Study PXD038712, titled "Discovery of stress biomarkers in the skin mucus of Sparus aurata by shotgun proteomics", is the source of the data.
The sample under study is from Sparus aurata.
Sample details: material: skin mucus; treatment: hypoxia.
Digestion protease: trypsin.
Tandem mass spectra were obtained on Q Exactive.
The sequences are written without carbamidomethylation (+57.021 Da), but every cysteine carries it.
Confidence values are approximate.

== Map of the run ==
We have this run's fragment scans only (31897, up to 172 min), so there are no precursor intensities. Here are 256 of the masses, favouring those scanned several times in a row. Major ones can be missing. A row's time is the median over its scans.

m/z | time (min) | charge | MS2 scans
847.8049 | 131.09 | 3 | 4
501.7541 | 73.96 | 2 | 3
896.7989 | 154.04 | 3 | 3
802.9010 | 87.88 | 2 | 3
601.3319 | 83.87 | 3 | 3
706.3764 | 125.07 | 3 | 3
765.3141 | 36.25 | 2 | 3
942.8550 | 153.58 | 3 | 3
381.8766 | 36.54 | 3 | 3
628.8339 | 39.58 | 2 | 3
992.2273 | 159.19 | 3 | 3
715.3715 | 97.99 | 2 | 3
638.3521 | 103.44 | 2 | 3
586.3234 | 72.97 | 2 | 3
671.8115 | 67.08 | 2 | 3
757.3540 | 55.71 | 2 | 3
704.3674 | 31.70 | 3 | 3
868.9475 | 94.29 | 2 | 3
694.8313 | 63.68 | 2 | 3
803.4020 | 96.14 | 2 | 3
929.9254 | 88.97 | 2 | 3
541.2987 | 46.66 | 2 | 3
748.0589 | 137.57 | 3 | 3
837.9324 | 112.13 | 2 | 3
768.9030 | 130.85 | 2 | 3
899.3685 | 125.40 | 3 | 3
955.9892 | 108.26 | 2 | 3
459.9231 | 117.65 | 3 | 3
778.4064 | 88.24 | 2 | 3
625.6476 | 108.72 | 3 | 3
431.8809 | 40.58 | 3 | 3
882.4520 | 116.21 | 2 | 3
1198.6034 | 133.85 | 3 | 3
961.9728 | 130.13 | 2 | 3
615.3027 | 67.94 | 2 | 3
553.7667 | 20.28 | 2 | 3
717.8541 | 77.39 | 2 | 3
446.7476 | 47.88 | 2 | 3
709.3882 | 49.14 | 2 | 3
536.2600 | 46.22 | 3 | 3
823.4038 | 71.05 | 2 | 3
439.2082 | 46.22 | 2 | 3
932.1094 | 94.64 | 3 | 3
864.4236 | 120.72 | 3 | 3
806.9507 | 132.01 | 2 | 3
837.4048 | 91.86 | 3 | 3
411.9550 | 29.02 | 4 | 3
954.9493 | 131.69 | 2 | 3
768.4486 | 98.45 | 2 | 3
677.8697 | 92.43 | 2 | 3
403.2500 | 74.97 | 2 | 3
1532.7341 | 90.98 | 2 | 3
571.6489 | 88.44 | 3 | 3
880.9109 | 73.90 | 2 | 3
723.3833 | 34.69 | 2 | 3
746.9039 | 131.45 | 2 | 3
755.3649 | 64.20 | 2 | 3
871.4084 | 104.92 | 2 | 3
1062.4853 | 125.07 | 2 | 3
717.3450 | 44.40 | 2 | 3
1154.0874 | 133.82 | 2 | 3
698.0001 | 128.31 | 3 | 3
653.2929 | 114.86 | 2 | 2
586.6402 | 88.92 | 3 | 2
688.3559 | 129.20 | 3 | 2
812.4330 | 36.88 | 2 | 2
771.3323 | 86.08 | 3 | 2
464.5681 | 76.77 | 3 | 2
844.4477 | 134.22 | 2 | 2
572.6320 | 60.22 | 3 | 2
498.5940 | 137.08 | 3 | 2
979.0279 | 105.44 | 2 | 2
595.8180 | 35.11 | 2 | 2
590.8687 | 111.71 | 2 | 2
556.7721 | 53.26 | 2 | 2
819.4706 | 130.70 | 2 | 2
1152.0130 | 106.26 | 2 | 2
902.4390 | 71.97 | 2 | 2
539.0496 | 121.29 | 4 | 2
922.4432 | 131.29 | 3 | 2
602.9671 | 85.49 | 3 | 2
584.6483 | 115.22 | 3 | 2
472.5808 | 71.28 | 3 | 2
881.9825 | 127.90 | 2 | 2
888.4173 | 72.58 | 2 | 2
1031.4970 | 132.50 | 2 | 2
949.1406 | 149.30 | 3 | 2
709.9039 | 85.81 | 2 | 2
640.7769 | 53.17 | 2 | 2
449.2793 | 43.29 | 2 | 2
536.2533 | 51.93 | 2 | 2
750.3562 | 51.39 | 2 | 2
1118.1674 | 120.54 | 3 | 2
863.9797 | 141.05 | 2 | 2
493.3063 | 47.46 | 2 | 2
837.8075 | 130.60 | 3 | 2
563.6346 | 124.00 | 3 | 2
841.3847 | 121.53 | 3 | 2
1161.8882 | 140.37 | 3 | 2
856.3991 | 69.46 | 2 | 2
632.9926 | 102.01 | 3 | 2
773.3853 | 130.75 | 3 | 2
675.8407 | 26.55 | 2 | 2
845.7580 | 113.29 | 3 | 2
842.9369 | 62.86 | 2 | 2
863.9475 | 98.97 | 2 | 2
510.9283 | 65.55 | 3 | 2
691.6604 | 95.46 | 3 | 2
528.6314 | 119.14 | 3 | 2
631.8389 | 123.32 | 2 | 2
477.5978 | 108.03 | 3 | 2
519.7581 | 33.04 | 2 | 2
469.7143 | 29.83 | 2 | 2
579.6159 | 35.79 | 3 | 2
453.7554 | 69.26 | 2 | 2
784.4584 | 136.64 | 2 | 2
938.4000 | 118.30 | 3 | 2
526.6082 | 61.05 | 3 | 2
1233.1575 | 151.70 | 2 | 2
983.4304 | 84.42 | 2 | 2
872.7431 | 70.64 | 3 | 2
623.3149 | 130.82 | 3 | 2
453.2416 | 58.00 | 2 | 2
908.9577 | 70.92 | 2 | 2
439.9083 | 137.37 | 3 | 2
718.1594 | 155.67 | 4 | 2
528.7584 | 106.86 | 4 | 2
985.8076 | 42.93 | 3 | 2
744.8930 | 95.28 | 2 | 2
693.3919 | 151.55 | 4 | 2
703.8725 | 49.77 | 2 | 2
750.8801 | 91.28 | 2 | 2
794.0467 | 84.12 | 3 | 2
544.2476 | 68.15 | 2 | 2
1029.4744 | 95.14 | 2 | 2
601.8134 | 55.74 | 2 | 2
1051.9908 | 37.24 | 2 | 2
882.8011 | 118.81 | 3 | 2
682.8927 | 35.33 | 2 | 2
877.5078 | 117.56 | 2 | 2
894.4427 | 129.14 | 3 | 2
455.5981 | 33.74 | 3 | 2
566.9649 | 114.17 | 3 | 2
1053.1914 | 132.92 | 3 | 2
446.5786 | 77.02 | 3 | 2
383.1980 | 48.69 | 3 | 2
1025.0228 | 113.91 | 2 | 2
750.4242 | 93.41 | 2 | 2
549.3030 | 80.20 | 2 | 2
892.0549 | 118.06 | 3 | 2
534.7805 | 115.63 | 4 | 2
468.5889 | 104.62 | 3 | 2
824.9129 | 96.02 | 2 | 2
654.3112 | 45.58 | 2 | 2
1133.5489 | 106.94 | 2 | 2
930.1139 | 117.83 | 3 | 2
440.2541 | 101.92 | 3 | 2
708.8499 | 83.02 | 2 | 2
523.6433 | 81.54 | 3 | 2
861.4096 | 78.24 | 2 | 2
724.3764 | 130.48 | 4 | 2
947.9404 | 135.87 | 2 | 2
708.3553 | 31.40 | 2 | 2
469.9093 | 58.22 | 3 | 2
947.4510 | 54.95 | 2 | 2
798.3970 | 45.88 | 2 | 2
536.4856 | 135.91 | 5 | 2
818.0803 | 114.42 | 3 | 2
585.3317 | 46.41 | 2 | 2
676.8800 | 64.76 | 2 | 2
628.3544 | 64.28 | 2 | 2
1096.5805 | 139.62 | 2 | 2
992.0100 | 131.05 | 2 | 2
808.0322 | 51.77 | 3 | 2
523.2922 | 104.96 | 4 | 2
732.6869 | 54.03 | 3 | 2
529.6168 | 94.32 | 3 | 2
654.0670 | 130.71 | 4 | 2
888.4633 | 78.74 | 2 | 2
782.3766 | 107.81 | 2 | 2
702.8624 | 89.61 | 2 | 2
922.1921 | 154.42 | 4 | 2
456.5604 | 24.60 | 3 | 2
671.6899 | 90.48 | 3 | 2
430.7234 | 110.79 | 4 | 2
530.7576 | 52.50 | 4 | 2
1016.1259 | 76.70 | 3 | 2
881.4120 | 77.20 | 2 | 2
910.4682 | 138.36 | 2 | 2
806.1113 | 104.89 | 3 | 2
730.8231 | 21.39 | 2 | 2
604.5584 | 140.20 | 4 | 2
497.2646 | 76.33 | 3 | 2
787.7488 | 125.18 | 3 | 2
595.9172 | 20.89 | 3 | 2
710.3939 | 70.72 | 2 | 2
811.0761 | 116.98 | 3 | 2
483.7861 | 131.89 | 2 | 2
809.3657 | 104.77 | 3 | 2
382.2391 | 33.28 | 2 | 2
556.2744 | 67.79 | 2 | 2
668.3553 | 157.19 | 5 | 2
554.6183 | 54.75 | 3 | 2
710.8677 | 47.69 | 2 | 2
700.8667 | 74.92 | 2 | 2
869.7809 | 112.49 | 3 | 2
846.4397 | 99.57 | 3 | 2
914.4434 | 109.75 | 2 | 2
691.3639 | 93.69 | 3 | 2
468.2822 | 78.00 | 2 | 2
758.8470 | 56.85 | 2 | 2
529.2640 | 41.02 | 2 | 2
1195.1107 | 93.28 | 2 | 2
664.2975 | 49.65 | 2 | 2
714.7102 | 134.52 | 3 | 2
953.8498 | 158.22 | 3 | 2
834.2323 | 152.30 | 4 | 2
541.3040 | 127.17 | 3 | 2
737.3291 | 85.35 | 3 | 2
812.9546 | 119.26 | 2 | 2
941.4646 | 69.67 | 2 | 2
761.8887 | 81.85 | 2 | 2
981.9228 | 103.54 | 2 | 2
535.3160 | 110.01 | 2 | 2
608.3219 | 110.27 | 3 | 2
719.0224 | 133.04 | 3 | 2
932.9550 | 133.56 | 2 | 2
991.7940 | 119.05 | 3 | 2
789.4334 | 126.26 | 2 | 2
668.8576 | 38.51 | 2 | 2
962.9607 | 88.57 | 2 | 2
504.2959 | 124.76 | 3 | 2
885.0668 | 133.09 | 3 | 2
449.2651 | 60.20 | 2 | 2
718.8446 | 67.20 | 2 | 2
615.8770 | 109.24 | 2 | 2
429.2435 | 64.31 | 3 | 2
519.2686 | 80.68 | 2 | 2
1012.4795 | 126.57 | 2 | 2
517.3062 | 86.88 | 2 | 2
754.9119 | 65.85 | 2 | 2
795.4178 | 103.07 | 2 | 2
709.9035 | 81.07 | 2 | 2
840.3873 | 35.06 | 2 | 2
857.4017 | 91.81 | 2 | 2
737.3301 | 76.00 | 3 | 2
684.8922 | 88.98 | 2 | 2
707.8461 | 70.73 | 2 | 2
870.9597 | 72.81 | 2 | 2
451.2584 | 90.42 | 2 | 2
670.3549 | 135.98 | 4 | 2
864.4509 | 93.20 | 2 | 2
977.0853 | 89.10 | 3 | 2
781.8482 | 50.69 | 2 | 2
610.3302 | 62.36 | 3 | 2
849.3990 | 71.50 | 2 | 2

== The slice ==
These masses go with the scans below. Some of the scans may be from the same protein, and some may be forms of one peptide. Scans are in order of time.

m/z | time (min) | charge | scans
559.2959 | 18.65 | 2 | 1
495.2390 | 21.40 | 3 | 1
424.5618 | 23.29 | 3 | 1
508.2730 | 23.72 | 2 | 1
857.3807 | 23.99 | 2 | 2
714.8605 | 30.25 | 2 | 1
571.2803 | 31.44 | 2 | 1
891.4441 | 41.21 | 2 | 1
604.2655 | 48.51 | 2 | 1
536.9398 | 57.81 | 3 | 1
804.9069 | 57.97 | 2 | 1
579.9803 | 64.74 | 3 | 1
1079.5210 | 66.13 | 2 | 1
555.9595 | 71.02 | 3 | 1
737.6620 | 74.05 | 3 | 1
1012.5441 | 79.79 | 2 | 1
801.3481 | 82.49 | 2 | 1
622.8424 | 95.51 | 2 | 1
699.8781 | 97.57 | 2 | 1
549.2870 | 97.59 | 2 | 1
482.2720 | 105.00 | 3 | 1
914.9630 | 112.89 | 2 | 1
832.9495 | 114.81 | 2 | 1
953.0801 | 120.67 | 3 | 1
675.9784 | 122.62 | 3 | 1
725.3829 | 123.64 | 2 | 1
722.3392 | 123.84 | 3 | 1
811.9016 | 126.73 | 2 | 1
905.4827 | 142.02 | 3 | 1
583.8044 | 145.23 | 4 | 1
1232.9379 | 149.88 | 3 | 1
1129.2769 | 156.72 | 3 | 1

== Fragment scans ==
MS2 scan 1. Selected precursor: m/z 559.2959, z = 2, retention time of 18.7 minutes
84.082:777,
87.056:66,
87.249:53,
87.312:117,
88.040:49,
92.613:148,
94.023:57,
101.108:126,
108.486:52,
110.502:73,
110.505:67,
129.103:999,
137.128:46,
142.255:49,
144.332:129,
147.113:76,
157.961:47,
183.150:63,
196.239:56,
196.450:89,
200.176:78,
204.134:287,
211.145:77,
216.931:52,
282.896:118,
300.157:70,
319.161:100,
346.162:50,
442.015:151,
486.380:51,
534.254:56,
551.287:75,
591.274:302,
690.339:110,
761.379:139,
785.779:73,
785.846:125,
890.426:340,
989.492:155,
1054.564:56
Suggested sequence: KVEAVGSQDGK (99%)
Source protein: Peptidyl-prolyl cis-trans isomerase (LOC115592637, A0A671YJV0)
Ions assigned:
m/z 84.082: Imm-K-NH3
m/z 88.040: Imm-D
m/z 101.108: a1
m/z 129.103: y1-H2O
m/z 147.113: y1
m/z 200.176: a2
m/z 204.134: y2
m/z 211.145: b2-NH3
m/z 300.157: internal VEA
m/z 319.161: y3
m/z 534.254: y5
m/z 591.274: y6
m/z 690.339: y7
m/z 761.379: y8
m/z 890.426: y9
m/z 989.492: y10

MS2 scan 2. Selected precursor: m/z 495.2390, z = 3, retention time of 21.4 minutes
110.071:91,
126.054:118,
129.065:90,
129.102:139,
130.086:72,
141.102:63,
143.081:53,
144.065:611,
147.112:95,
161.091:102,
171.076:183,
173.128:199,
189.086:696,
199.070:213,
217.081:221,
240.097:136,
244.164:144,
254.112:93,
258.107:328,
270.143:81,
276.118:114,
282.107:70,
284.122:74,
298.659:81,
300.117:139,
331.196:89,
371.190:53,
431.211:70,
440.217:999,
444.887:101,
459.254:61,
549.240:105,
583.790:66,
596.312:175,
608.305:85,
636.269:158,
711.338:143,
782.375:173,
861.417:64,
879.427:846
Suggested sequence: DTTSSLPADHQSPK (99%)
Source protein: AIG1-type G domain-containing protein (LOC115581333, A0A671UDH9)
Ions assigned:
m/z 110.071: Imm-H
m/z 129.102: y1-H2O
m/z 130.086: y1-NH3
m/z 147.112: y1
m/z 189.086: a2
m/z 199.070: b2-H2O
m/z 217.081: b2
m/z 244.164: y2
m/z 258.107: internal TSS-H2O
m/z 276.118: internal TSS
m/z 284.122: internal PAD
m/z 298.659: y5²⁺
m/z 300.117: b3-H2O
m/z 331.196: y3
m/z 431.211: y8-H2O²⁺
m/z 440.217: y8²⁺
m/z 459.254: y4
m/z 549.240: internal PADHQ
m/z 583.790: y11²⁺
m/z 596.312: y5
m/z 636.269: internal PADHQS
m/z 711.338: y6
m/z 782.375: y7
m/z 861.417: y8-H2O
m/z 879.427: y8

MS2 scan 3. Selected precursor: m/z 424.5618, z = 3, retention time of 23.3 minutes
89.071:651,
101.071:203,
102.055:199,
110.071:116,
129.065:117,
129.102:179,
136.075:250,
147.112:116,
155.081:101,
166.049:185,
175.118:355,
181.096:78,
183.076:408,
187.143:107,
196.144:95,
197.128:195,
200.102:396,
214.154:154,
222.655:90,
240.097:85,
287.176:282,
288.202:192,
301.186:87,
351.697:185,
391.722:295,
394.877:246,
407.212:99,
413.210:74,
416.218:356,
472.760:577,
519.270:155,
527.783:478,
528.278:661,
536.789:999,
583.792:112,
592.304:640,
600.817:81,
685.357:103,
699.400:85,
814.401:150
Suggested sequence: AQQINRADDLK (99%)
Source protein: Tripartite motif-containing protein 16-like (A0A671TRM7)
Ions assigned:
m/z 101.071: Imm-Q
m/z 129.102: y1-H2O
m/z 147.112: y1
m/z 183.076: b2-NH3
m/z 200.102: b2
m/z 407.212: y7-H2O²⁺
m/z 416.218: y7²⁺
m/z 472.760: y8²⁺
m/z 527.783: y9-H2O²⁺
m/z 528.278: y9-NH3²⁺
m/z 536.789: y9²⁺
m/z 592.304: y10-NH3²⁺
m/z 600.817: y10²⁺
m/z 814.401: y7-NH3

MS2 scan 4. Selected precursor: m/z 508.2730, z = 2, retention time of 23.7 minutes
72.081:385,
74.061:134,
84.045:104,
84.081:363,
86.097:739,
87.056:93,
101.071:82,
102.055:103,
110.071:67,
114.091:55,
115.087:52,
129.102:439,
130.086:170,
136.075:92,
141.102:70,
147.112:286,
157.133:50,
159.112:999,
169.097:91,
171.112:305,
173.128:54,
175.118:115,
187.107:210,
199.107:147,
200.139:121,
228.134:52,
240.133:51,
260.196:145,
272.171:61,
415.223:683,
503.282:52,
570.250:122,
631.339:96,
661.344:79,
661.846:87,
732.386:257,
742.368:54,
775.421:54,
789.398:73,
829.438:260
Suggested sequence: SVPTQNELK (99%)
Source protein: Trafficking protein particle complex subunit 2-like protein (TRAPPC2L, A0A671TS74)
Ions assigned:
m/z 72.081: Imm-V
m/z 74.061: Imm-T
m/z 84.045: Imm-E-H2O
m/z 84.081: Imm-K-NH3
m/z 86.097: Imm-L/I
m/z 87.056: Imm-N
m/z 101.071: Imm-Q
m/z 102.055: Imm-E
m/z 129.102: y1-H2O
m/z 130.086: y1-NH3
m/z 147.112: y1
m/z 159.112: a2
m/z 169.097: b2-H2O
m/z 171.112: internal PT-CO
m/z 187.107: b2
m/z 199.107: internal PT
m/z 260.196: y2
m/z 415.223: y7²⁺
m/z 503.282: y4
m/z 570.250: internal PTQNE
m/z 631.339: y5
m/z 732.386: y6
m/z 829.438: y7

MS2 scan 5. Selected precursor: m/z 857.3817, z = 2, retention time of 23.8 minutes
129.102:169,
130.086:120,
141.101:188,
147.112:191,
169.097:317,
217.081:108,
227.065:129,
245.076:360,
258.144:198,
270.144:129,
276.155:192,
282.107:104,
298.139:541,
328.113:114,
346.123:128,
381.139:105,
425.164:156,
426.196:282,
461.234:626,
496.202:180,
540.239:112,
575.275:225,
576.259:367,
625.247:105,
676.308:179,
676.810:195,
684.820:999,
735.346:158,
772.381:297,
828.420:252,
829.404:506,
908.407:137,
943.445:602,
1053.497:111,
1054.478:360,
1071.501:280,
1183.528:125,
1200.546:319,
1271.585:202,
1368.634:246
Suggested sequence: EDTPAEQNGPVN(+0.98)GQEK (95%)
Source protein: Heat shock protein 4b (HSPA4, A0A671WZR4)
Ions assigned:
m/z 129.102: y1-H2O
m/z 130.086: y1-NH3
m/z 141.101: internal PA-CO
m/z 147.112: y1
m/z 169.097: internal PA
m/z 217.081: a2
m/z 227.065: b2-H2O
m/z 245.076: b2
m/z 258.144: y2-H2O
m/z 270.144: internal TPA
m/z 276.155: y2
m/z 298.139: internal PAE
m/z 328.113: b3-H2O
m/z 346.123: b3
m/z 425.164: b4-H2O
m/z 426.196: internal PAEQ
m/z 461.234: y4
m/z 496.202: b5-H2O
m/z 540.239: internal PAEQN
m/z 576.259: y5
m/z 625.247: b6-H2O
m/z 676.308: y13-NH3²⁺
m/z 676.810: y13-NH3²⁺+i
m/z 684.820: y13²⁺
m/z 735.346: y14²⁺
m/z 772.381: y7
m/z 829.404: y8
m/z 943.445: y9
m/z 1053.497: y10-H2O
m/z 1054.478: y10-NH3
m/z 1071.501: y10
m/z 1183.528: y11-NH3
m/z 1200.546: y11
m/z 1271.585: y12
m/z 1368.634: y13

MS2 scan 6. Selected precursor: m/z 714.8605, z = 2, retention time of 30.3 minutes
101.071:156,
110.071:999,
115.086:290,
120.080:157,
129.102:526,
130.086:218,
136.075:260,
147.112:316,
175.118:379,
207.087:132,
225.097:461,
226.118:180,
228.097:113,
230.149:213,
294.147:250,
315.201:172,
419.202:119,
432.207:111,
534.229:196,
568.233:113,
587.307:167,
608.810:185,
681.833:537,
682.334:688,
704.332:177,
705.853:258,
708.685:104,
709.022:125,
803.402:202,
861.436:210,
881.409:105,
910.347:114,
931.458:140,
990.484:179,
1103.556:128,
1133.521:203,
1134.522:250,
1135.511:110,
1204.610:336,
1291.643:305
Suggested sequence: HSTLESQLQTER (99%)
Source protein: A-kinase anchoring protein 9 (AKAP9, A0A671VW75)
Ions assigned:
m/z 101.071: Imm-Q
m/z 110.071: Imm-H
m/z 175.118: y1
m/z 207.087: b2-H2O
m/z 225.097: b2
m/z 705.853: prec-H2O²⁺
m/z 861.436: y7
m/z 990.484: y8
m/z 1103.556: y9
m/z 1204.610: y10
m/z 1291.643: y11
Likely also present: RFDDAVVQSDM(+15.99)K (2+, m/z 713.83): y1 147.112, y2 294.147, b3 419.202, b4 534.229, b6 704.332, b7 803.402, b8 931.458, b10 1133.521

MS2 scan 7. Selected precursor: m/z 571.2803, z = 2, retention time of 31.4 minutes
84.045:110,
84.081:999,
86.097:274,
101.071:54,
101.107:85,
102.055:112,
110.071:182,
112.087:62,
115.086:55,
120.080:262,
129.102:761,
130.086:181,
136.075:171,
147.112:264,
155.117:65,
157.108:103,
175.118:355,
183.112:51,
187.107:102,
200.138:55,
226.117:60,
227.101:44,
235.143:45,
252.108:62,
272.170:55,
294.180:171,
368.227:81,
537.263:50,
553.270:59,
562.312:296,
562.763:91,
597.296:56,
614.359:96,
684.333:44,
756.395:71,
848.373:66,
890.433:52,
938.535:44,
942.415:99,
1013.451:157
Suggested sequence: KAEEFNEFK (99%)
Source protein: AIG1-type G domain-containing protein (LOC115581333, A0A671UDH9)
Ions assigned:
m/z 84.045: Imm-E-H2O
m/z 84.081: Imm-K-NH3
m/z 101.107: a1
m/z 102.055: Imm-E
m/z 120.080: Imm-F
m/z 129.102: y1-H2O
m/z 130.086: y1-NH3
m/z 147.112: y1
m/z 183.112: b2-NH3
m/z 200.138: b2
m/z 294.180: y2
m/z 537.263: y4
m/z 562.763: prec-NH3²⁺
m/z 684.333: y5
m/z 848.373: b7
m/z 942.415: y7
m/z 1013.451: y8

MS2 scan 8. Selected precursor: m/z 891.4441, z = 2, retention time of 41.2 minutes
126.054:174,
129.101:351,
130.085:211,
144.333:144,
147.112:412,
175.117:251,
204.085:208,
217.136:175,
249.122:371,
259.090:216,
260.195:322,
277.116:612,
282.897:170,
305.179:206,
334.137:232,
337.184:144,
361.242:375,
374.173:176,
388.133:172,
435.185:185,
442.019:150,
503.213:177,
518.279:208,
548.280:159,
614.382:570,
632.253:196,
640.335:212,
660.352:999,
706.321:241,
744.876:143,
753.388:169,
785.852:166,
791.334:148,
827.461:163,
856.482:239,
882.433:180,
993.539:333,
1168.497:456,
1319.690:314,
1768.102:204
Suggested sequence: FEGEPTQHNQPGVTLK (99%)
Source protein: NFKB repressing factor (NKRF, A0A671X553)
Ions assigned:
m/z 129.101: y1-H2O
m/z 130.085: y1-NH3
m/z 147.112: y1
m/z 249.122: a2
m/z 260.195: y2
m/z 277.116: b2
m/z 334.137: b3
m/z 361.242: y3
m/z 614.382: y6
m/z 660.352: y12²⁺
m/z 706.321: internal PTQHNQ
m/z 744.876: y14-NH3²⁺
m/z 753.388: y14²⁺
m/z 856.482: y8
m/z 882.433: prec-H2O²⁺
m/z 993.539: y9
m/z 1168.497: b10
m/z 1319.690: y12

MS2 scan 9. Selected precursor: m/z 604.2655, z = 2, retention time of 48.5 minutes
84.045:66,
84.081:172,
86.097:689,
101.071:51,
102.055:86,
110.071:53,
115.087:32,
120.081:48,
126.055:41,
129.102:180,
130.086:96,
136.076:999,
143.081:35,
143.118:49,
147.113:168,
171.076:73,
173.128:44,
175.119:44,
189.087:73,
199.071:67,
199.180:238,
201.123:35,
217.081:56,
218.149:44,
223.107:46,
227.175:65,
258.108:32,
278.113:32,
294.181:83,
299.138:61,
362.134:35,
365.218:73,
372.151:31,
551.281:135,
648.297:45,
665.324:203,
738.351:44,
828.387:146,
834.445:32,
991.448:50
Suggested sequence: ESYYNGEAFK (99%)
Source protein: US22 family protein (LOC115579149, A0A671UJX4)
Ions assigned:
m/z 84.045: Imm-E-H2O
m/z 84.081: Imm-K-NH3
m/z 102.055: a1
m/z 120.081: Imm-F
m/z 129.102: y1-H2O
m/z 130.086: y1-NH3
m/z 136.076: Imm-Y
m/z 147.113: y1
m/z 189.087: a2
m/z 199.071: b2-H2O
m/z 217.081: b2
m/z 258.108: internal GEA
m/z 278.113: internal YN
m/z 294.181: y2
m/z 362.134: b3-H2O
m/z 365.218: y3
m/z 372.151: internal NGEA
m/z 551.281: y5
m/z 648.297: y6-NH3
m/z 665.324: y6
m/z 828.387: y7
m/z 991.448: y8

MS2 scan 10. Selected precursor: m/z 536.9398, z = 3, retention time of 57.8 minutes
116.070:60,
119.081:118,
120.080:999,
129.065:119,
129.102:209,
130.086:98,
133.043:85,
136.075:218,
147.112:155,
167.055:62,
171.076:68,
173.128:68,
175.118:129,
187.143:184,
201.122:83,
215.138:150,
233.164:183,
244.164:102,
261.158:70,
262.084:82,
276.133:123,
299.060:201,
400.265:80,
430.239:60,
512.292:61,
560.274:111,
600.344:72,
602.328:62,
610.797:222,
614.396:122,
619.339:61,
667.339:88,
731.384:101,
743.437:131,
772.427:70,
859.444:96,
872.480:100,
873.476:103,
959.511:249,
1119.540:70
Suggested sequence: GAFLTCSEETIRPK (99%)
Source protein: AIG1-type G domain-containing protein (LOC115581333, A0A671UDH9)
Ions assigned:
m/z 120.080: Imm-F
m/z 129.065: b2
m/z 129.102: y1-H2O
m/z 130.086: y1-NH3
m/z 133.043: Imm-C(cam)
m/z 147.112: y1
m/z 187.143: internal LT-CO
m/z 215.138: internal LT
m/z 233.164: internal FL-CO
m/z 244.164: y2
m/z 261.158: internal FL
m/z 262.084: internal TC
m/z 276.133: b3
m/z 400.265: y3
m/z 560.274: y9²⁺
m/z 610.797: y10²⁺
m/z 614.396: y5
m/z 667.339: y11²⁺
m/z 743.437: y6
m/z 872.480: y7
m/z 873.476: y7+i
m/z 959.511: y8
m/z 1119.540: y9

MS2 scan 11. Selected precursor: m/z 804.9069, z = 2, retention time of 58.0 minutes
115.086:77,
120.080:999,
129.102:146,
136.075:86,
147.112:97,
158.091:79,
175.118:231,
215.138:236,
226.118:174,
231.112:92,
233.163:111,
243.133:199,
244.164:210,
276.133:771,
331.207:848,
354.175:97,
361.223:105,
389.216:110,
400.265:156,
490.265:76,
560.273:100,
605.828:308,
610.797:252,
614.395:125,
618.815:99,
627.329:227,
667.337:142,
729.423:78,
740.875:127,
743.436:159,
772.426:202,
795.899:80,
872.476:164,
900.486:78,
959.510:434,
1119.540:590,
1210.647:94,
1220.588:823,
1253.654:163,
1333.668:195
The same neutral mass as scan 10, at another charge and at about the same time. Shared peaks include that scan's y5, y6, y7, y8, y9, y9²⁺, y10²⁺ and y11²⁺.
Suggested sequence: GAFLTCSEETIRPK (99%)
Source protein: AIG1-type G domain-containing protein (LOC115581333, A0A671UDH9)
Ions assigned:
m/z 120.080: Imm-F
m/z 129.102: y1-H2O
m/z 147.112: y1
m/z 215.138: internal LT
m/z 244.164: y2
m/z 276.133: b3
m/z 361.223: a4
m/z 389.216: b4
m/z 400.265: y3
m/z 490.265: b5
m/z 560.273: y9²⁺
m/z 610.797: y10²⁺
m/z 614.395: y5
m/z 667.337: y11²⁺
m/z 740.875: y12²⁺
m/z 743.436: y6
m/z 795.899: prec-H2O²⁺
m/z 872.476: y7
m/z 959.510: y8
m/z 1119.540: y9
m/z 1220.588: y10
m/z 1333.668: y11

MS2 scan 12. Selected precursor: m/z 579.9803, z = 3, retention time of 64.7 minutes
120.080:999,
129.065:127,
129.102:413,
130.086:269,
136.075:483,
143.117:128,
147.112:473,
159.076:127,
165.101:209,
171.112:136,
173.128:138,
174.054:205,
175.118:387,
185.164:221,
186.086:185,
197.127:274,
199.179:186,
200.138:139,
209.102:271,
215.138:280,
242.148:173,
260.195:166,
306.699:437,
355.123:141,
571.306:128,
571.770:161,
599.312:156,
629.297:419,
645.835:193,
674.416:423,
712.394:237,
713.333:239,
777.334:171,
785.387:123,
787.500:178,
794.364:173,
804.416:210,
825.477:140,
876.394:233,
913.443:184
Suggested sequence: AREGSQVGQLIDSHIK (90%)
Source protein: UMP-CMP kinase (CMPK1, A0A671WXY1)
Ions assigned:
m/z 129.102: y1-H2O
m/z 130.086: y1-NH3
m/z 147.112: y1
m/z 260.195: y2
m/z 599.312: y5
m/z 629.297: b6
m/z 712.394: y6
m/z 785.387: b8
m/z 825.477: y7
m/z 913.443: b9

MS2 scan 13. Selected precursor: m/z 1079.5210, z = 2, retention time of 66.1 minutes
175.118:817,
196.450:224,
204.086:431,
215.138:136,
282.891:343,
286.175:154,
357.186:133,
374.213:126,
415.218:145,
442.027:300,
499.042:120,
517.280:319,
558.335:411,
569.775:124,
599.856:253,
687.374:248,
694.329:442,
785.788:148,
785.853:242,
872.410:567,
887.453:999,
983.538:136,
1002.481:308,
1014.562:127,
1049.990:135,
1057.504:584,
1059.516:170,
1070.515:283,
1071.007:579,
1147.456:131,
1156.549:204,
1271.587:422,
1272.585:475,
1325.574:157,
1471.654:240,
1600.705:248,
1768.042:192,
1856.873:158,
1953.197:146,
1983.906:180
Suggested sequence: TLAEINENRDDAEELAAQR (99%)
Source protein: Dynein cytoplasmic 1 intermediate chain 2 (DYNC1I2, A0A671YPM8)
Ions assigned:
m/z 175.118: y1
m/z 215.138: b2
m/z 286.175: b3
m/z 357.186: y3-NH3
m/z 374.213: y3
m/z 415.218: b4
m/z 558.335: y5
m/z 569.775: b10-H2O²⁺
m/z 687.374: y6
m/z 694.329: y12²⁺
m/z 872.410: y15²⁺
m/z 887.453: y8
m/z 1002.481: y9
m/z 1070.515: prec-H2O²⁺
m/z 1071.007: prec-NH3²⁺
m/z 1156.549: b10
m/z 1271.587: b11
m/z 1272.585: b11+i
m/z 1325.574: b12-NH3
m/z 1471.654: b13
m/z 1600.705: b14
m/z 1983.906: b18

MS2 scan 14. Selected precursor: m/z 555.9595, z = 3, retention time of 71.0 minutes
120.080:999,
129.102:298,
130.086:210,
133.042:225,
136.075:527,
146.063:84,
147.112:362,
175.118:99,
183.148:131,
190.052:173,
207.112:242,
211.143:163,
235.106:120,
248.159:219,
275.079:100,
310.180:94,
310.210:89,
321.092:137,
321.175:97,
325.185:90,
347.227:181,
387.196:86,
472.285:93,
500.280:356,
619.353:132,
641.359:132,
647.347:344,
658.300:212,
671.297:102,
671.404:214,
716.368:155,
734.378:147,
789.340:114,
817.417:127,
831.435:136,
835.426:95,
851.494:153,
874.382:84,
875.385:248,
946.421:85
Suggested sequence: TRELFSTCNPIVTK (99%)
Source protein: Heat shock protein 4b (HSPA4, A0A671WZR4)
Ions assigned:
m/z 120.080: Imm-F
m/z 129.102: y1-H2O
m/z 130.086: y1-NH3
m/z 133.042: Imm-C(cam)
m/z 147.112: y1
m/z 183.148: internal PI-CO
m/z 207.112: internal FS-CO
m/z 211.143: internal PI
m/z 235.106: internal FS
m/z 248.159: y2
m/z 275.079: internal CN
m/z 310.210: internal PIV
m/z 325.185: internal NPI
m/z 347.227: y3
m/z 387.196: b3
m/z 472.285: a4
m/z 500.280: b4
m/z 619.353: a5
m/z 647.347: b5
m/z 671.404: y6
m/z 716.368: b6-H2O
m/z 734.378: b6
m/z 817.417: b7-H2O
m/z 831.435: y7
m/z 835.426: b7

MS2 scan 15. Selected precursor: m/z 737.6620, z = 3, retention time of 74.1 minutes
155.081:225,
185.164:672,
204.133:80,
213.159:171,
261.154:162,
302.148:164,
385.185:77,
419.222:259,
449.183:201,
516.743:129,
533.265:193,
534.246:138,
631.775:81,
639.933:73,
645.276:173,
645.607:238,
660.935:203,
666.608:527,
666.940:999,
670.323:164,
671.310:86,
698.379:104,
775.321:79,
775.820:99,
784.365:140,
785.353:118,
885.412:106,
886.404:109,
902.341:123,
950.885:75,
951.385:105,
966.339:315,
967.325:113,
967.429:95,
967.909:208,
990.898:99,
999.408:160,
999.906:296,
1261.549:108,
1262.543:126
Suggested sequence: VIPGFM(+15.99)CQGGDFTNHNGTGGK picked at isotope +1 (90%)
Source protein: Peptidyl-prolyl cis-trans isomerase (LOC115592637, A0A671YJV0)
Ions assigned:
m/z 185.164: a2
m/z 204.133: y2
m/z 213.159: b2
m/z 261.154: y3
m/z 302.148: internal PGF
m/z 419.222: y5
m/z 449.183: internal PGFM(+15.99)
m/z 516.743: y10²⁺
m/z 533.265: y6
m/z 666.608: y19³⁺
m/z 666.940: y19³⁺+i
m/z 670.323: y7
m/z 775.321: y15²⁺
m/z 775.820: y15²⁺+i
m/z 784.365: y8
m/z 885.412: y9
m/z 950.885: y18²⁺
m/z 951.385: y18²⁺+i
m/z 990.898: y19-NH3²⁺
m/z 999.408: y19²⁺
m/z 999.906: y19²⁺+i
m/z 1261.549: y13
m/z 1262.543: y13+i

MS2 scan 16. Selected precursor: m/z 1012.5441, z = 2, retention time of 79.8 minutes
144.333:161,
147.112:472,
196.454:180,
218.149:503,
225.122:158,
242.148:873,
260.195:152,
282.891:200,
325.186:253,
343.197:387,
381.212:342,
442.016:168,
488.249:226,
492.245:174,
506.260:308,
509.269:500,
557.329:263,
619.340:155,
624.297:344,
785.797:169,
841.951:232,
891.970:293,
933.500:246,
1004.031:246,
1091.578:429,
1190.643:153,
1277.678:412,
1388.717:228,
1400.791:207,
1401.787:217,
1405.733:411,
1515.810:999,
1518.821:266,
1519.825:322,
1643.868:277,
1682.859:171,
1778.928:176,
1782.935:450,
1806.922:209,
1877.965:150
Suggested sequence: IQTYLQSTRPIVDQYAK (99%)
Source protein: UMP-CMP kinase (CMPK1, A0A671WXY1)
Ions assigned:
m/z 147.112: y1
m/z 218.149: y2
m/z 225.122: b2-NH3
m/z 242.148: b2
m/z 325.186: b3-H2O
m/z 343.197: b3
m/z 381.212: y3
m/z 488.249: b4-H2O
m/z 492.245: y4-NH3
m/z 506.260: b4
m/z 509.269: y4
m/z 619.340: b5
m/z 624.297: y5
m/z 891.970: y15²⁺
m/z 933.500: y8
m/z 1004.031: prec-NH3²⁺
m/z 1091.578: b9
m/z 1190.643: y10
m/z 1277.678: y11
m/z 1388.717: y12-NH3
m/z 1400.791: b12
m/z 1401.787: b12+i
m/z 1405.733: y12
m/z 1515.810: b13
m/z 1518.821: y13
m/z 1519.825: y13+i
m/z 1643.868: b14
m/z 1778.928: a15
m/z 1782.935: y15
m/z 1806.922: b15
m/z 1877.965: b16

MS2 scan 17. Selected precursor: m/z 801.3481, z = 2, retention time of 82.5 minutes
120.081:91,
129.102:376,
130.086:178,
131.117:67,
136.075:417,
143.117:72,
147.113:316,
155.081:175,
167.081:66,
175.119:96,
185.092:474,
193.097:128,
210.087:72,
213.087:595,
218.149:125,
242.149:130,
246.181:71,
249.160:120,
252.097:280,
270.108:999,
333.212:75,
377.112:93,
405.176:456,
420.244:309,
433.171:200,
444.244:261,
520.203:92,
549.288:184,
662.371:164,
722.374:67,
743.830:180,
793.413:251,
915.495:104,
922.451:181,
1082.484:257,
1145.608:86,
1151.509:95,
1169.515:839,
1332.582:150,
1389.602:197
Suggested sequence: DPGYSCEMLESSVK (99%)
Source protein: Mitochondrial enolase superfamily member 1 (ENOSF1, A0A671VHM4)
Ions assigned:
m/z 129.102: y1-H2O
m/z 130.086: y1-NH3
m/z 136.075: Imm-Y
m/z 147.113: y1
m/z 155.081: internal PG
m/z 185.092: a2
m/z 213.087: b2
m/z 246.181: y2
m/z 252.097: b3-H2O
m/z 270.108: b3
m/z 333.212: y3
m/z 377.112: internal SCE
m/z 405.176: a4
m/z 420.244: y4
m/z 433.171: b4
m/z 520.203: b5
m/z 549.288: y5
m/z 662.371: y6
m/z 743.830: y13²⁺
m/z 793.413: y7
m/z 922.451: y8
m/z 1082.484: y9
m/z 1151.509: y10-H2O
m/z 1169.515: y10
m/z 1332.582: y11
m/z 1389.602: y12

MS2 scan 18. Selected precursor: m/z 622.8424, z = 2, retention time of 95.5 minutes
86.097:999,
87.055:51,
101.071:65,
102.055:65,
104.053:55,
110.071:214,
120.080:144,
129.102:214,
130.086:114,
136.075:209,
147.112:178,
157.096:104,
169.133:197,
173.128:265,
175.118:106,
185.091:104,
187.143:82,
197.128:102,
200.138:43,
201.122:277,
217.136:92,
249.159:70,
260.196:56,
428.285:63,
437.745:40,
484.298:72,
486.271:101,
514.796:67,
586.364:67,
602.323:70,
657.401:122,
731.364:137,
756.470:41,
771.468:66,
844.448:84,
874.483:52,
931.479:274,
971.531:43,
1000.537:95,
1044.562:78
Suggested sequence: SLISLEEINAR (90%)
Source protein: Translin-associated protein X (TSNAX, A0A671VLK0)
Ions assigned:
m/z 86.097: Imm-L/I
m/z 87.055: Imm-N
m/z 102.055: Imm-E
m/z 173.128: a2
m/z 175.118: y1
m/z 201.122: b2
m/z 602.323: y5
m/z 731.364: y6
m/z 844.448: y7
m/z 931.479: y8
m/z 1044.562: y9

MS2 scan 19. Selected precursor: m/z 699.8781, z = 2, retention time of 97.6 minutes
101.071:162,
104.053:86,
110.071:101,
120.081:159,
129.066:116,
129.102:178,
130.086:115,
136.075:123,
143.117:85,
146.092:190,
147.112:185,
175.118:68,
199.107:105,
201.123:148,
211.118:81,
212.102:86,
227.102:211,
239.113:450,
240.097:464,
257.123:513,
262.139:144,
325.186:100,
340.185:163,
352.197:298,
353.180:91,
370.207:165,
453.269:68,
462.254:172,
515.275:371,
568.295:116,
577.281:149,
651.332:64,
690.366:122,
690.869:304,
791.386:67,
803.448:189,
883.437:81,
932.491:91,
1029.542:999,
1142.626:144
Suggested sequence: QQIPELLDTVDK (98%)
Source protein: AIG1-type G domain-containing protein (LOC115581333, A0A671UDH9)
Ions assigned:
m/z 101.071: a1
m/z 129.102: y1-H2O
m/z 130.086: y1-NH3
m/z 147.112: y1
m/z 199.107: internal PE-CO
m/z 201.123: internal TV
m/z 227.102: internal PE
m/z 239.113: b2-H2O
m/z 240.097: b2-NH3
m/z 257.123: b2
m/z 262.139: y2
m/z 340.185: internal IPE
m/z 352.197: b3-H2O
m/z 353.180: b3-NH3
m/z 370.207: b3
m/z 453.269: internal IPEL
m/z 462.254: y4
m/z 515.275: y9²⁺
m/z 568.295: internal PELLD
m/z 577.281: y5
m/z 690.366: y6
m/z 690.869: prec-H2O²⁺
m/z 803.448: y7
m/z 932.491: y8
m/z 1029.542: y9
m/z 1142.626: y10

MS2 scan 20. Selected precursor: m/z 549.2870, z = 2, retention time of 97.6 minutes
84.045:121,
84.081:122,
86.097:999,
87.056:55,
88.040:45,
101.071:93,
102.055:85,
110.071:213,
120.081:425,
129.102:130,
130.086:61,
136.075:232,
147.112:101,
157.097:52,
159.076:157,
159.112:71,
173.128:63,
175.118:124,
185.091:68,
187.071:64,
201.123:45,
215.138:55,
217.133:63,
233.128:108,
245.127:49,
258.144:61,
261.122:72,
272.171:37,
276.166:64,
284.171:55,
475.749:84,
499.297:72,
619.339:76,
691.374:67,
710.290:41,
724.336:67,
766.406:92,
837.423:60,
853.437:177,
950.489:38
Suggested sequence: FPSFTLETR (99%)
Source protein: Desmocollin 2 like (DSC2, A0A671Y5D2)
Ions assigned:
m/z 84.045: Imm-E-H2O
m/z 86.097: Imm-L/I
m/z 102.055: Imm-E
m/z 120.081: Imm-F
m/z 157.097: internal PS-CO
m/z 175.118: y1
m/z 185.091: internal PS
m/z 215.138: internal TL
m/z 217.133: a2
m/z 245.127: b2
m/z 276.166: y2
m/z 475.749: y8²⁺
m/z 619.339: y5
m/z 766.406: y6
m/z 853.437: y7
m/z 950.489: y8

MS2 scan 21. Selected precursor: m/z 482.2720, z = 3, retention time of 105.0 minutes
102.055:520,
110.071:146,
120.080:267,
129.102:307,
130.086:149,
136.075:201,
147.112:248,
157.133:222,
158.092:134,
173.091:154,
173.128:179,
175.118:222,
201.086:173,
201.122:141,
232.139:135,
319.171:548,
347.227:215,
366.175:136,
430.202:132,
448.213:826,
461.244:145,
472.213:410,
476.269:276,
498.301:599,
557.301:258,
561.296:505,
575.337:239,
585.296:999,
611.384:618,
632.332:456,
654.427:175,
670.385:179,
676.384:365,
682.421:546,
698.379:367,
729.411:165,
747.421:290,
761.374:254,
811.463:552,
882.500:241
Suggested sequence: ERDALLATVESLK (99%)
Source protein: A-kinase anchoring protein 9 (AKAP9, A0A671VW75)
Ions assigned:
m/z 102.055: a1
m/z 129.102: y1-H2O
m/z 130.086: y1-NH3
m/z 147.112: y1
m/z 347.227: y3
m/z 472.213: b4
m/z 476.269: y4
m/z 557.301: a5
m/z 575.337: y5
m/z 585.296: b5
m/z 670.385: a6
m/z 676.384: y6
m/z 698.379: b6
m/z 729.411: y7-H2O
m/z 747.421: y7

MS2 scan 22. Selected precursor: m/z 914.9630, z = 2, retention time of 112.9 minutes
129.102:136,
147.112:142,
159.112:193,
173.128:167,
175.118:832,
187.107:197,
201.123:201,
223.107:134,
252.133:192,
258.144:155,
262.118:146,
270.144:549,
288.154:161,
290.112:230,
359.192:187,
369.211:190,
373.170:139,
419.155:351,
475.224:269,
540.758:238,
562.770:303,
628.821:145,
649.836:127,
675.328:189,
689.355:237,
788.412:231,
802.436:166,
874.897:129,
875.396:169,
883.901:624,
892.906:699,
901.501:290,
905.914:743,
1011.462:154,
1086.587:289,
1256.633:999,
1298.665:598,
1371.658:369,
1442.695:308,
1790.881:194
Suggested sequence: VTSVADPEEILNEADVK (99%)
Source protein: Translin-associated protein X (TSNAX, A0A671VLK0)
Ions assigned:
m/z 129.102: y1-H2O
m/z 147.112: y1
m/z 173.128: a2
m/z 201.123: b2
m/z 258.144: internal SVA
m/z 270.144: b3-H2O
m/z 288.154: b3
m/z 359.192: internal TSVA
m/z 369.211: b4-H2O
m/z 373.170: internal SVAD
m/z 628.821: y11²⁺
m/z 675.328: y6
m/z 788.412: y7
m/z 901.501: y8
m/z 1256.633: y11
m/z 1371.658: y12
m/z 1442.695: y13

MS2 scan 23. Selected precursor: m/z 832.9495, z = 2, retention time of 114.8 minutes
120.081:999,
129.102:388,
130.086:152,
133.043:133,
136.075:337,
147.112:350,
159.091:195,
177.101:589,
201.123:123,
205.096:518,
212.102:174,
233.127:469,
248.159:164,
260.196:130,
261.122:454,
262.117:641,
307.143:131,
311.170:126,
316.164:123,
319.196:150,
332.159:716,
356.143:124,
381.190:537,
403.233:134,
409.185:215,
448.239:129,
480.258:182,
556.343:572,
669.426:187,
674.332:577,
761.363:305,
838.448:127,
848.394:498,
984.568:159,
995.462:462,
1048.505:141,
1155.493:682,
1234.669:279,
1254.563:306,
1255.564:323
Suggested sequence: PYAVSYTVDIPNVVK (99%)
Source protein: aldehyde dehydrogenase (NAD(+)) (ALDH2, A0A671XID6)
Ions assigned:
m/z 129.102: y1-H2O
m/z 130.086: y1-NH3
m/z 136.075: Imm-Y
m/z 147.112: y1
m/z 233.127: a2
m/z 261.122: b2
m/z 311.170: internal PNV
m/z 332.159: b3
m/z 556.343: y5
m/z 669.426: y6
m/z 984.568: y9
m/z 1234.669: y11

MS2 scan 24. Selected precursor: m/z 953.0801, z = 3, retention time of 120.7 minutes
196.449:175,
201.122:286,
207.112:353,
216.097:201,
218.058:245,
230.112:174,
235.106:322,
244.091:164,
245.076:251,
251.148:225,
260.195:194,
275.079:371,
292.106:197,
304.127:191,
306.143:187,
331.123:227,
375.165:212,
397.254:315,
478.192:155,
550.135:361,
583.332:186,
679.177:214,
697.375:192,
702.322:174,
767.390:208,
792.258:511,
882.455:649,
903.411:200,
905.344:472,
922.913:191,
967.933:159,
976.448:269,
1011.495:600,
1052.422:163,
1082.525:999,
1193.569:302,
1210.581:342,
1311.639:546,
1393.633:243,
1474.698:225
Suggested sequence: CGGCDELIFSNEYTQAEGQNWHLK picked at isotope +1 (55%); CGGCDELIFSN(+0.98)EYTQAEGQNWHLK (30%)
Deamidation and a 13C precursor both add about 1 Da.
Source protein: Testin (TES, A0A671V1X9)
Ions assigned (top candidate):
m/z 207.112: internal FS-CO
m/z 216.097: internal NE-CO
m/z 218.058: b2
m/z 230.112: internal TQ
m/z 235.106: internal FS
m/z 244.091: internal NE
m/z 245.076: internal DE
m/z 251.148: internal HL
m/z 260.195: y2
m/z 275.079: b3
m/z 331.123: internal SNE
m/z 397.254: y3
m/z 478.192: internal FSNE
m/z 550.135: b5
m/z 583.332: y4
m/z 679.177: b6
m/z 697.375: y5
m/z 792.258: b7
m/z 882.455: y7
m/z 905.344: b8
m/z 967.933: y16-NH3²⁺
m/z 976.448: y16²⁺
m/z 1011.495: y8
m/z 1082.525: y9
m/z 1193.569: y10-NH3
m/z 1210.581: y10
m/z 1311.639: y11
m/z 1474.698: y12

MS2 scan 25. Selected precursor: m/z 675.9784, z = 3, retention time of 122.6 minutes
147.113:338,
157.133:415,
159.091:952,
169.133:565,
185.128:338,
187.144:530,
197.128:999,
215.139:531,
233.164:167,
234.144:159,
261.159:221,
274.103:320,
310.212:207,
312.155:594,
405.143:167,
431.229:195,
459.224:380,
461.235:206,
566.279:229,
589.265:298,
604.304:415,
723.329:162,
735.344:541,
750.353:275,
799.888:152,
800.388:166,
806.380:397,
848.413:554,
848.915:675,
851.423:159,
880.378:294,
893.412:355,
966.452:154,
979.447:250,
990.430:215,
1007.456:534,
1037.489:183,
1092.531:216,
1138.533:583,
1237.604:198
Suggested sequence: LASDAMIWMNSAMNQQSK (99%)
Source protein: Heat shock protein 4b (HSPA4, A0A671WZR4)
Ions assigned:
m/z 147.113: y1
m/z 157.133: a2
m/z 159.091: Imm-W
m/z 185.128: b2
m/z 234.144: y2
m/z 274.103: internal ASD
m/z 405.143: internal SDAM
m/z 589.265: b6
m/z 604.304: y5
m/z 735.344: y6
m/z 806.380: y7
m/z 893.412: y8
m/z 990.430: y9-NH3
m/z 1007.456: y9
Likely also present: ITLPVDFVTADKFDENAK (3+, m/z 675.02): b2 215.139, y4 461.235, y6 723.329, y7 851.423, y8 966.452, y9 1037.489, y10 1138.533, y11 1237.604

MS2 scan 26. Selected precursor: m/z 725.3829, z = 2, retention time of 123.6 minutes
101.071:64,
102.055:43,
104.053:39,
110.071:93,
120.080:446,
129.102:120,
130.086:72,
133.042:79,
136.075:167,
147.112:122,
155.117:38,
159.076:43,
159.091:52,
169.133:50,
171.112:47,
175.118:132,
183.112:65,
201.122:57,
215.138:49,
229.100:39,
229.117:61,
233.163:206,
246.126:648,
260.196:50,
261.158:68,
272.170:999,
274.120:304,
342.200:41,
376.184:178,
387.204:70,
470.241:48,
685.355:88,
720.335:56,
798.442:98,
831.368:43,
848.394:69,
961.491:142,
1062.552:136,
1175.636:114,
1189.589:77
Suggested sequence: FLDLLQTDEDIK (90%)
Source protein: Caspase-8-like (LOC115573378, A0A671WWF6)
Ions assigned:
m/z 101.071: Imm-Q
m/z 102.055: Imm-E
m/z 120.080: Imm-F
m/z 129.102: y1-H2O
m/z 130.086: y1-NH3
m/z 147.112: y1
m/z 233.163: a2
m/z 260.196: y2
m/z 261.158: b2
m/z 342.200: internal LDL
m/z 376.184: b3
m/z 720.335: y6
m/z 831.368: y7-NH3
m/z 848.394: y7
m/z 1189.589: y10

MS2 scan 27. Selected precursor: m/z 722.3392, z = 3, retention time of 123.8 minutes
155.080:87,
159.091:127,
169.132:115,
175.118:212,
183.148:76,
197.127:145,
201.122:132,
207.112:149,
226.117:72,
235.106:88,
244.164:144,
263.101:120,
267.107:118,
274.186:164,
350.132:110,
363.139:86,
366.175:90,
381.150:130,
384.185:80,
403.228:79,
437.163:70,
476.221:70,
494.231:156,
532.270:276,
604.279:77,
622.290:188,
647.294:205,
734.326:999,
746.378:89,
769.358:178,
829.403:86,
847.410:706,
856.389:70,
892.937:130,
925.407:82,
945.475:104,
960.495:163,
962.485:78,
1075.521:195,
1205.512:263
Suggested sequence: no reliable match

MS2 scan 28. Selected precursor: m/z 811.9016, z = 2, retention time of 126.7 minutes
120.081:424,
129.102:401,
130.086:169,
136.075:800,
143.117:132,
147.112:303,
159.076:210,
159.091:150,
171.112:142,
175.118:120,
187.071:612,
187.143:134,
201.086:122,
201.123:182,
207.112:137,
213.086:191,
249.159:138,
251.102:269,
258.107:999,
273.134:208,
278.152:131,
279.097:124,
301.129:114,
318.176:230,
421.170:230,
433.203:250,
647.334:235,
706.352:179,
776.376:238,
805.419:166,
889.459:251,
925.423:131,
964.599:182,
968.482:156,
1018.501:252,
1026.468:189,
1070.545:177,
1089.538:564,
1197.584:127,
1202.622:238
Suggested sequence: DAAYLAELETLDNGK (99%)
Source protein: aldehyde dehydrogenase (NAD(+)) (ALDH2, A0A671XID6)
Ions assigned:
m/z 129.102: y1-H2O
m/z 130.086: y1-NH3
m/z 136.075: Imm-Y
m/z 147.112: y1
m/z 159.076: a2
m/z 187.071: b2
m/z 201.086: internal AE
m/z 258.107: b3
m/z 318.176: y3
m/z 421.170: b4
m/z 433.203: y4
m/z 647.334: y6
m/z 776.376: y7
m/z 889.459: y8
m/z 1018.501: y9
m/z 1089.538: y10
m/z 1202.622: y11

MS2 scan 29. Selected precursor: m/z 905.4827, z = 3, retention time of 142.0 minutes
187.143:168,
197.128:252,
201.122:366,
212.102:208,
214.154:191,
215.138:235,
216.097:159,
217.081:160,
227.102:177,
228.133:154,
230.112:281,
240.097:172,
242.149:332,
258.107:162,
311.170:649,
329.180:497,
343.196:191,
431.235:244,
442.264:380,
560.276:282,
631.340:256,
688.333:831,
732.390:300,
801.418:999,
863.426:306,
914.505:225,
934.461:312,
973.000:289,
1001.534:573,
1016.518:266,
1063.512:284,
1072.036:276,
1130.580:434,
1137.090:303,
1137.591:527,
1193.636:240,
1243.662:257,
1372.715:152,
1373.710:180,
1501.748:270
Suggested sequence: VTQILQSPAFKEELESLIQEQQR (99%)
Source protein: Adducin 3 (gamma) a (ADD3, A0A671W637)
Ions assigned:
m/z 201.122: b2
m/z 212.102: internal TQ-H2O
m/z 214.154: internal QI-CO
m/z 216.097: internal QS
m/z 217.081: internal ES
m/z 230.112: internal TQ
m/z 240.097: internal QE-H2O
m/z 242.149: internal QI
m/z 258.107: internal QE
m/z 311.170: b3-H2O
m/z 329.180: b3
m/z 343.196: internal TQI
m/z 431.235: y3
m/z 442.264: b4
m/z 560.276: y4
m/z 688.333: y5
m/z 801.418: y6
m/z 914.505: y7
m/z 973.000: y16²⁺
m/z 1001.534: y8
m/z 1016.518: y17²⁺
m/z 1072.036: y18-NH3²⁺
m/z 1130.580: y9
m/z 1137.090: y19²⁺
m/z 1137.591: y19²⁺+i
m/z 1193.636: y20²⁺
m/z 1243.662: y10
m/z 1372.715: y11
m/z 1373.710: y11+i
m/z 1501.748: y12

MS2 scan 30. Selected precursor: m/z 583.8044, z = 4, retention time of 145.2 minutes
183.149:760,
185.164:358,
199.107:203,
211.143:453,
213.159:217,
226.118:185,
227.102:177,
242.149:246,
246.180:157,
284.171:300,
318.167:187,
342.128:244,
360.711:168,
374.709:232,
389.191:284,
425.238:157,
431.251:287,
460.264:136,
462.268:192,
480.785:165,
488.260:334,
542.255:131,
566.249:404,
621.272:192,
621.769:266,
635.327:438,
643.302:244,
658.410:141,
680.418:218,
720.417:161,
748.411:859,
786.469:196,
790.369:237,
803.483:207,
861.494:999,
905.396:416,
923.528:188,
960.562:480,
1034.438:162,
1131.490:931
Suggested sequence: PGPHVFLLVLQPEDFTEEHK (99%)
Source protein: AIG1-type G domain-containing protein (LOC115581333, A0A671UDH9)
Ions assigned:
m/z 185.164: internal LV-CO
m/z 199.107: internal PE-CO
m/z 213.159: internal LV
m/z 226.118: internal QP
m/z 227.102: internal PE
m/z 242.149: internal LQ
m/z 284.171: y2
m/z 318.167: b6²⁺
m/z 342.128: internal PED
m/z 374.709: b7²⁺
m/z 389.191: b4
m/z 431.251: b8²⁺
m/z 460.264: a5
m/z 480.785: b9²⁺
m/z 488.260: b5
m/z 542.255: y4
m/z 566.249: y9²⁺
m/z 621.272: y10-H2O²⁺
m/z 621.769: y10-NH3²⁺
m/z 635.327: b6
m/z 643.302: y5
m/z 720.417: a7
m/z 748.411: b7
m/z 790.369: y6
m/z 861.494: b8
m/z 905.396: y7
m/z 960.562: b9
m/z 1034.438: y8
m/z 1131.490: y9

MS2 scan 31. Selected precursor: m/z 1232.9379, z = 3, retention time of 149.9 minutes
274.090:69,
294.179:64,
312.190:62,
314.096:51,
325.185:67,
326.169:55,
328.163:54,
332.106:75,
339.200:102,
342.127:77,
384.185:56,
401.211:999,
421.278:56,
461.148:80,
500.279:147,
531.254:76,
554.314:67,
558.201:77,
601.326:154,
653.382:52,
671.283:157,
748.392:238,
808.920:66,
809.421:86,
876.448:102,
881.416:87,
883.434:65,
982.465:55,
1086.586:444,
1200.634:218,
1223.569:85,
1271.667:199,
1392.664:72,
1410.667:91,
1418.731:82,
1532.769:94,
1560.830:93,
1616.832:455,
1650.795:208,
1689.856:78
Suggested sequence: DTDEPLPITIEVDDINDNAPTFANPLQFTVPER (99%)
Source protein: Desmocollin 2 like (DSC2, A0A671Y5D2)
Ions assigned:
m/z 294.179: internal PIT-H2O
m/z 312.190: internal PIT
m/z 314.096: b3-H2O
m/z 325.185: internal NPL
m/z 326.169: internal VPE
m/z 332.106: b3
m/z 339.200: internal PLQ
m/z 342.127: internal DEP
m/z 384.185: y3-NH3
m/z 401.211: y3
m/z 421.278: internal PLPI
m/z 461.148: b4
m/z 500.279: y4
m/z 531.254: internal PTFAN
m/z 554.314: internal PITIE
m/z 558.201: b5
m/z 601.326: y5
m/z 653.382: internal PITIEV
m/z 671.283: b6
m/z 748.392: y6
m/z 808.920: y14²⁺
m/z 809.421: y14²⁺+i
m/z 876.448: y7
m/z 881.416: b8
m/z 982.465: b9
m/z 1086.586: y9
m/z 1200.634: y10
m/z 1271.667: y11
m/z 1418.731: y12
m/z 1616.832: y14

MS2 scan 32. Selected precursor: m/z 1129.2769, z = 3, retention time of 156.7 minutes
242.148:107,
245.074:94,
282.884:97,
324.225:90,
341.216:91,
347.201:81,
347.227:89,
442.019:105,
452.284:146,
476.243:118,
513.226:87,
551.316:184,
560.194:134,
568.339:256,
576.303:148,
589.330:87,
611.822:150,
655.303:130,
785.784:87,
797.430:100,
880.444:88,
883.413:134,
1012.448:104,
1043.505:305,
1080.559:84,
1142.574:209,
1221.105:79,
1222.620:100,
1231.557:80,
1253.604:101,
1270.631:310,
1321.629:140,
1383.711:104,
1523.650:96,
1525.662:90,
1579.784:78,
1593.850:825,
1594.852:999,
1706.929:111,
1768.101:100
Suggested sequence: unidentified

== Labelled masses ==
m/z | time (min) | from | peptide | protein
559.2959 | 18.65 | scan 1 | KVEAVGSQDGK | Peptidyl-prolyl cis-trans isomerase (A0A671YJV0)
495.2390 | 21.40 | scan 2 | DTTSSLPADHQSPK | AIG1-type G domain-containing protein (A0A671UDH9)
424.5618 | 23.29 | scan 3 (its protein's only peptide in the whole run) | AQQINRADDLK | Tripartite motif-containing protein 16-like (A0A671TRM7) (rests on one peptide)
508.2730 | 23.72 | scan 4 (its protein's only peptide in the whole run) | SVPTQNELK | TRAPPC2L (rests on one peptide)
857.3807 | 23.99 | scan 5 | EDTPAEQNGPVN(+0.98)GQEK | HSPA4
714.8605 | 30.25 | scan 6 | HSTLESQLQTER | AKAP9
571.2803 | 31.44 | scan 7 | KAEEFNEFK | AIG1-type G domain-containing protein (A0A671UDH9)
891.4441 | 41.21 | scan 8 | FEGEPTQHNQPGVTLK | NKRF
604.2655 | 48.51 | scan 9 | ESYYNGEAFK | US22 family protein (A0A671UJX4)
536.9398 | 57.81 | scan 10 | GAFLTCSEETIRPK | AIG1-type G domain-containing protein (A0A671UDH9)
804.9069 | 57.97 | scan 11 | GAFLTCSEETIRPK | AIG1-type G domain-containing protein (A0A671UDH9)
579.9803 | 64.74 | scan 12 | AREGSQVGQLIDSHIK | CMPK1
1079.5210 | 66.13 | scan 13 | TLAEINENRDDAEELAAQR | DYNC1I2
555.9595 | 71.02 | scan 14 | TRELFSTCNPIVTK | HSPA4
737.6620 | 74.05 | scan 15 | VIPGFM(+15.99)CQGGDFTNHNGTGGK picked at isotope +1 | Peptidyl-prolyl cis-trans isomerase (A0A671YJV0)
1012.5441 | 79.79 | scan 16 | IQTYLQSTRPIVDQYAK | CMPK1
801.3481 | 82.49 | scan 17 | DPGYSCEMLESSVK | ENOSF1
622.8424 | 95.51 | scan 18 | SLISLEEINAR | TSNAX
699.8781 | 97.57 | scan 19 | QQIPELLDTVDK | AIG1-type G domain-containing protein (A0A671UDH9)
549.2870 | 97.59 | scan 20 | FPSFTLETR | DSC2
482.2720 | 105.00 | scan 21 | ERDALLATVESLK | AKAP9
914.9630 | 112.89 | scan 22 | VTSVADPEEILNEADVK | TSNAX
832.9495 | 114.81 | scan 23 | PYAVSYTVDIPNVVK | ALDH2
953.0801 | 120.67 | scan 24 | CGGCDELIFSNEYTQAEGQNWHLK picked at isotope +1 (uncertain) | TES
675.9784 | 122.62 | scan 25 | LASDAMIWMNSAMNQQSK | HSPA4
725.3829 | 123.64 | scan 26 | FLDLLQTDEDIK | Caspase-8-like (A0A671WWF6)
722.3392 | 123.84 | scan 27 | unknown | -
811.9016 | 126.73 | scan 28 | DAAYLAELETLDNGK | ALDH2
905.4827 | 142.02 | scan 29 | VTQILQSPAFKEELESLIQEQQR | ADD3
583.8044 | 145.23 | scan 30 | PGPHVFLLVLQPEDFTEEHK | AIG1-type G domain-containing protein (A0A671UDH9)
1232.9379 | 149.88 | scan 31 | DTDEPLPITIEVDDINDNAPTFANPLQFTVPER | DSC2
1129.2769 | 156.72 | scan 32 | unknown | -

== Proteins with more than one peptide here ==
- Scans 1 and 15: 2 peptides of Peptidyl-prolyl cis-trans isomerase (LOC115592637, A0A671YJV0). These scans cover residues 65-85 and 150-160 of its 173 residues.
- Scans 2, 7, 10, 11, 19 and 30: 5 peptides of AIG1-type G domain-containing protein (LOC115581333, A0A671UDH9). These scans cover residues 81-100, 187-200, 385-398, 564-575 and 1049-1057 of its 1178 residues.
- Scans 5, 14 and 25: 3 peptides of Heat shock protein 4b (HSPA4, A0A671WZR4). These scans cover residues 745-762, 780-793 and 803-818 of its 849 residues.
- Scans 6 and 21: 2 peptides of A-kinase anchoring protein 9 (AKAP9, A0A671VW75). These scans cover residues 1288-1299 and 1956-1968 of its 2614 residues.
- Scans 12 and 16: 2 peptides of UMP-CMP kinase (CMPK1, A0A671WXY1). These scans cover residues 66-81 and 175-191 of its 219 residues.
- Scans 18 and 22: 2 peptides of Translin-associated protein X (TSNAX, A0A671VLK0). These scans cover residues 72-88 and 136-146 of its 283 residues.
- Scans 20 and 31: 2 peptides of Desmocollin 2 like (DSC2, A0A671Y5D2). These scans cover residues 196-204 and 213-245 of its 897 residues.
- Scans 23 and 28: 2 peptides of aldehyde dehydrogenase (NAD(+)) (ALDH2, A0A671XID6). These scans cover residues 119-148 of its 521 residues.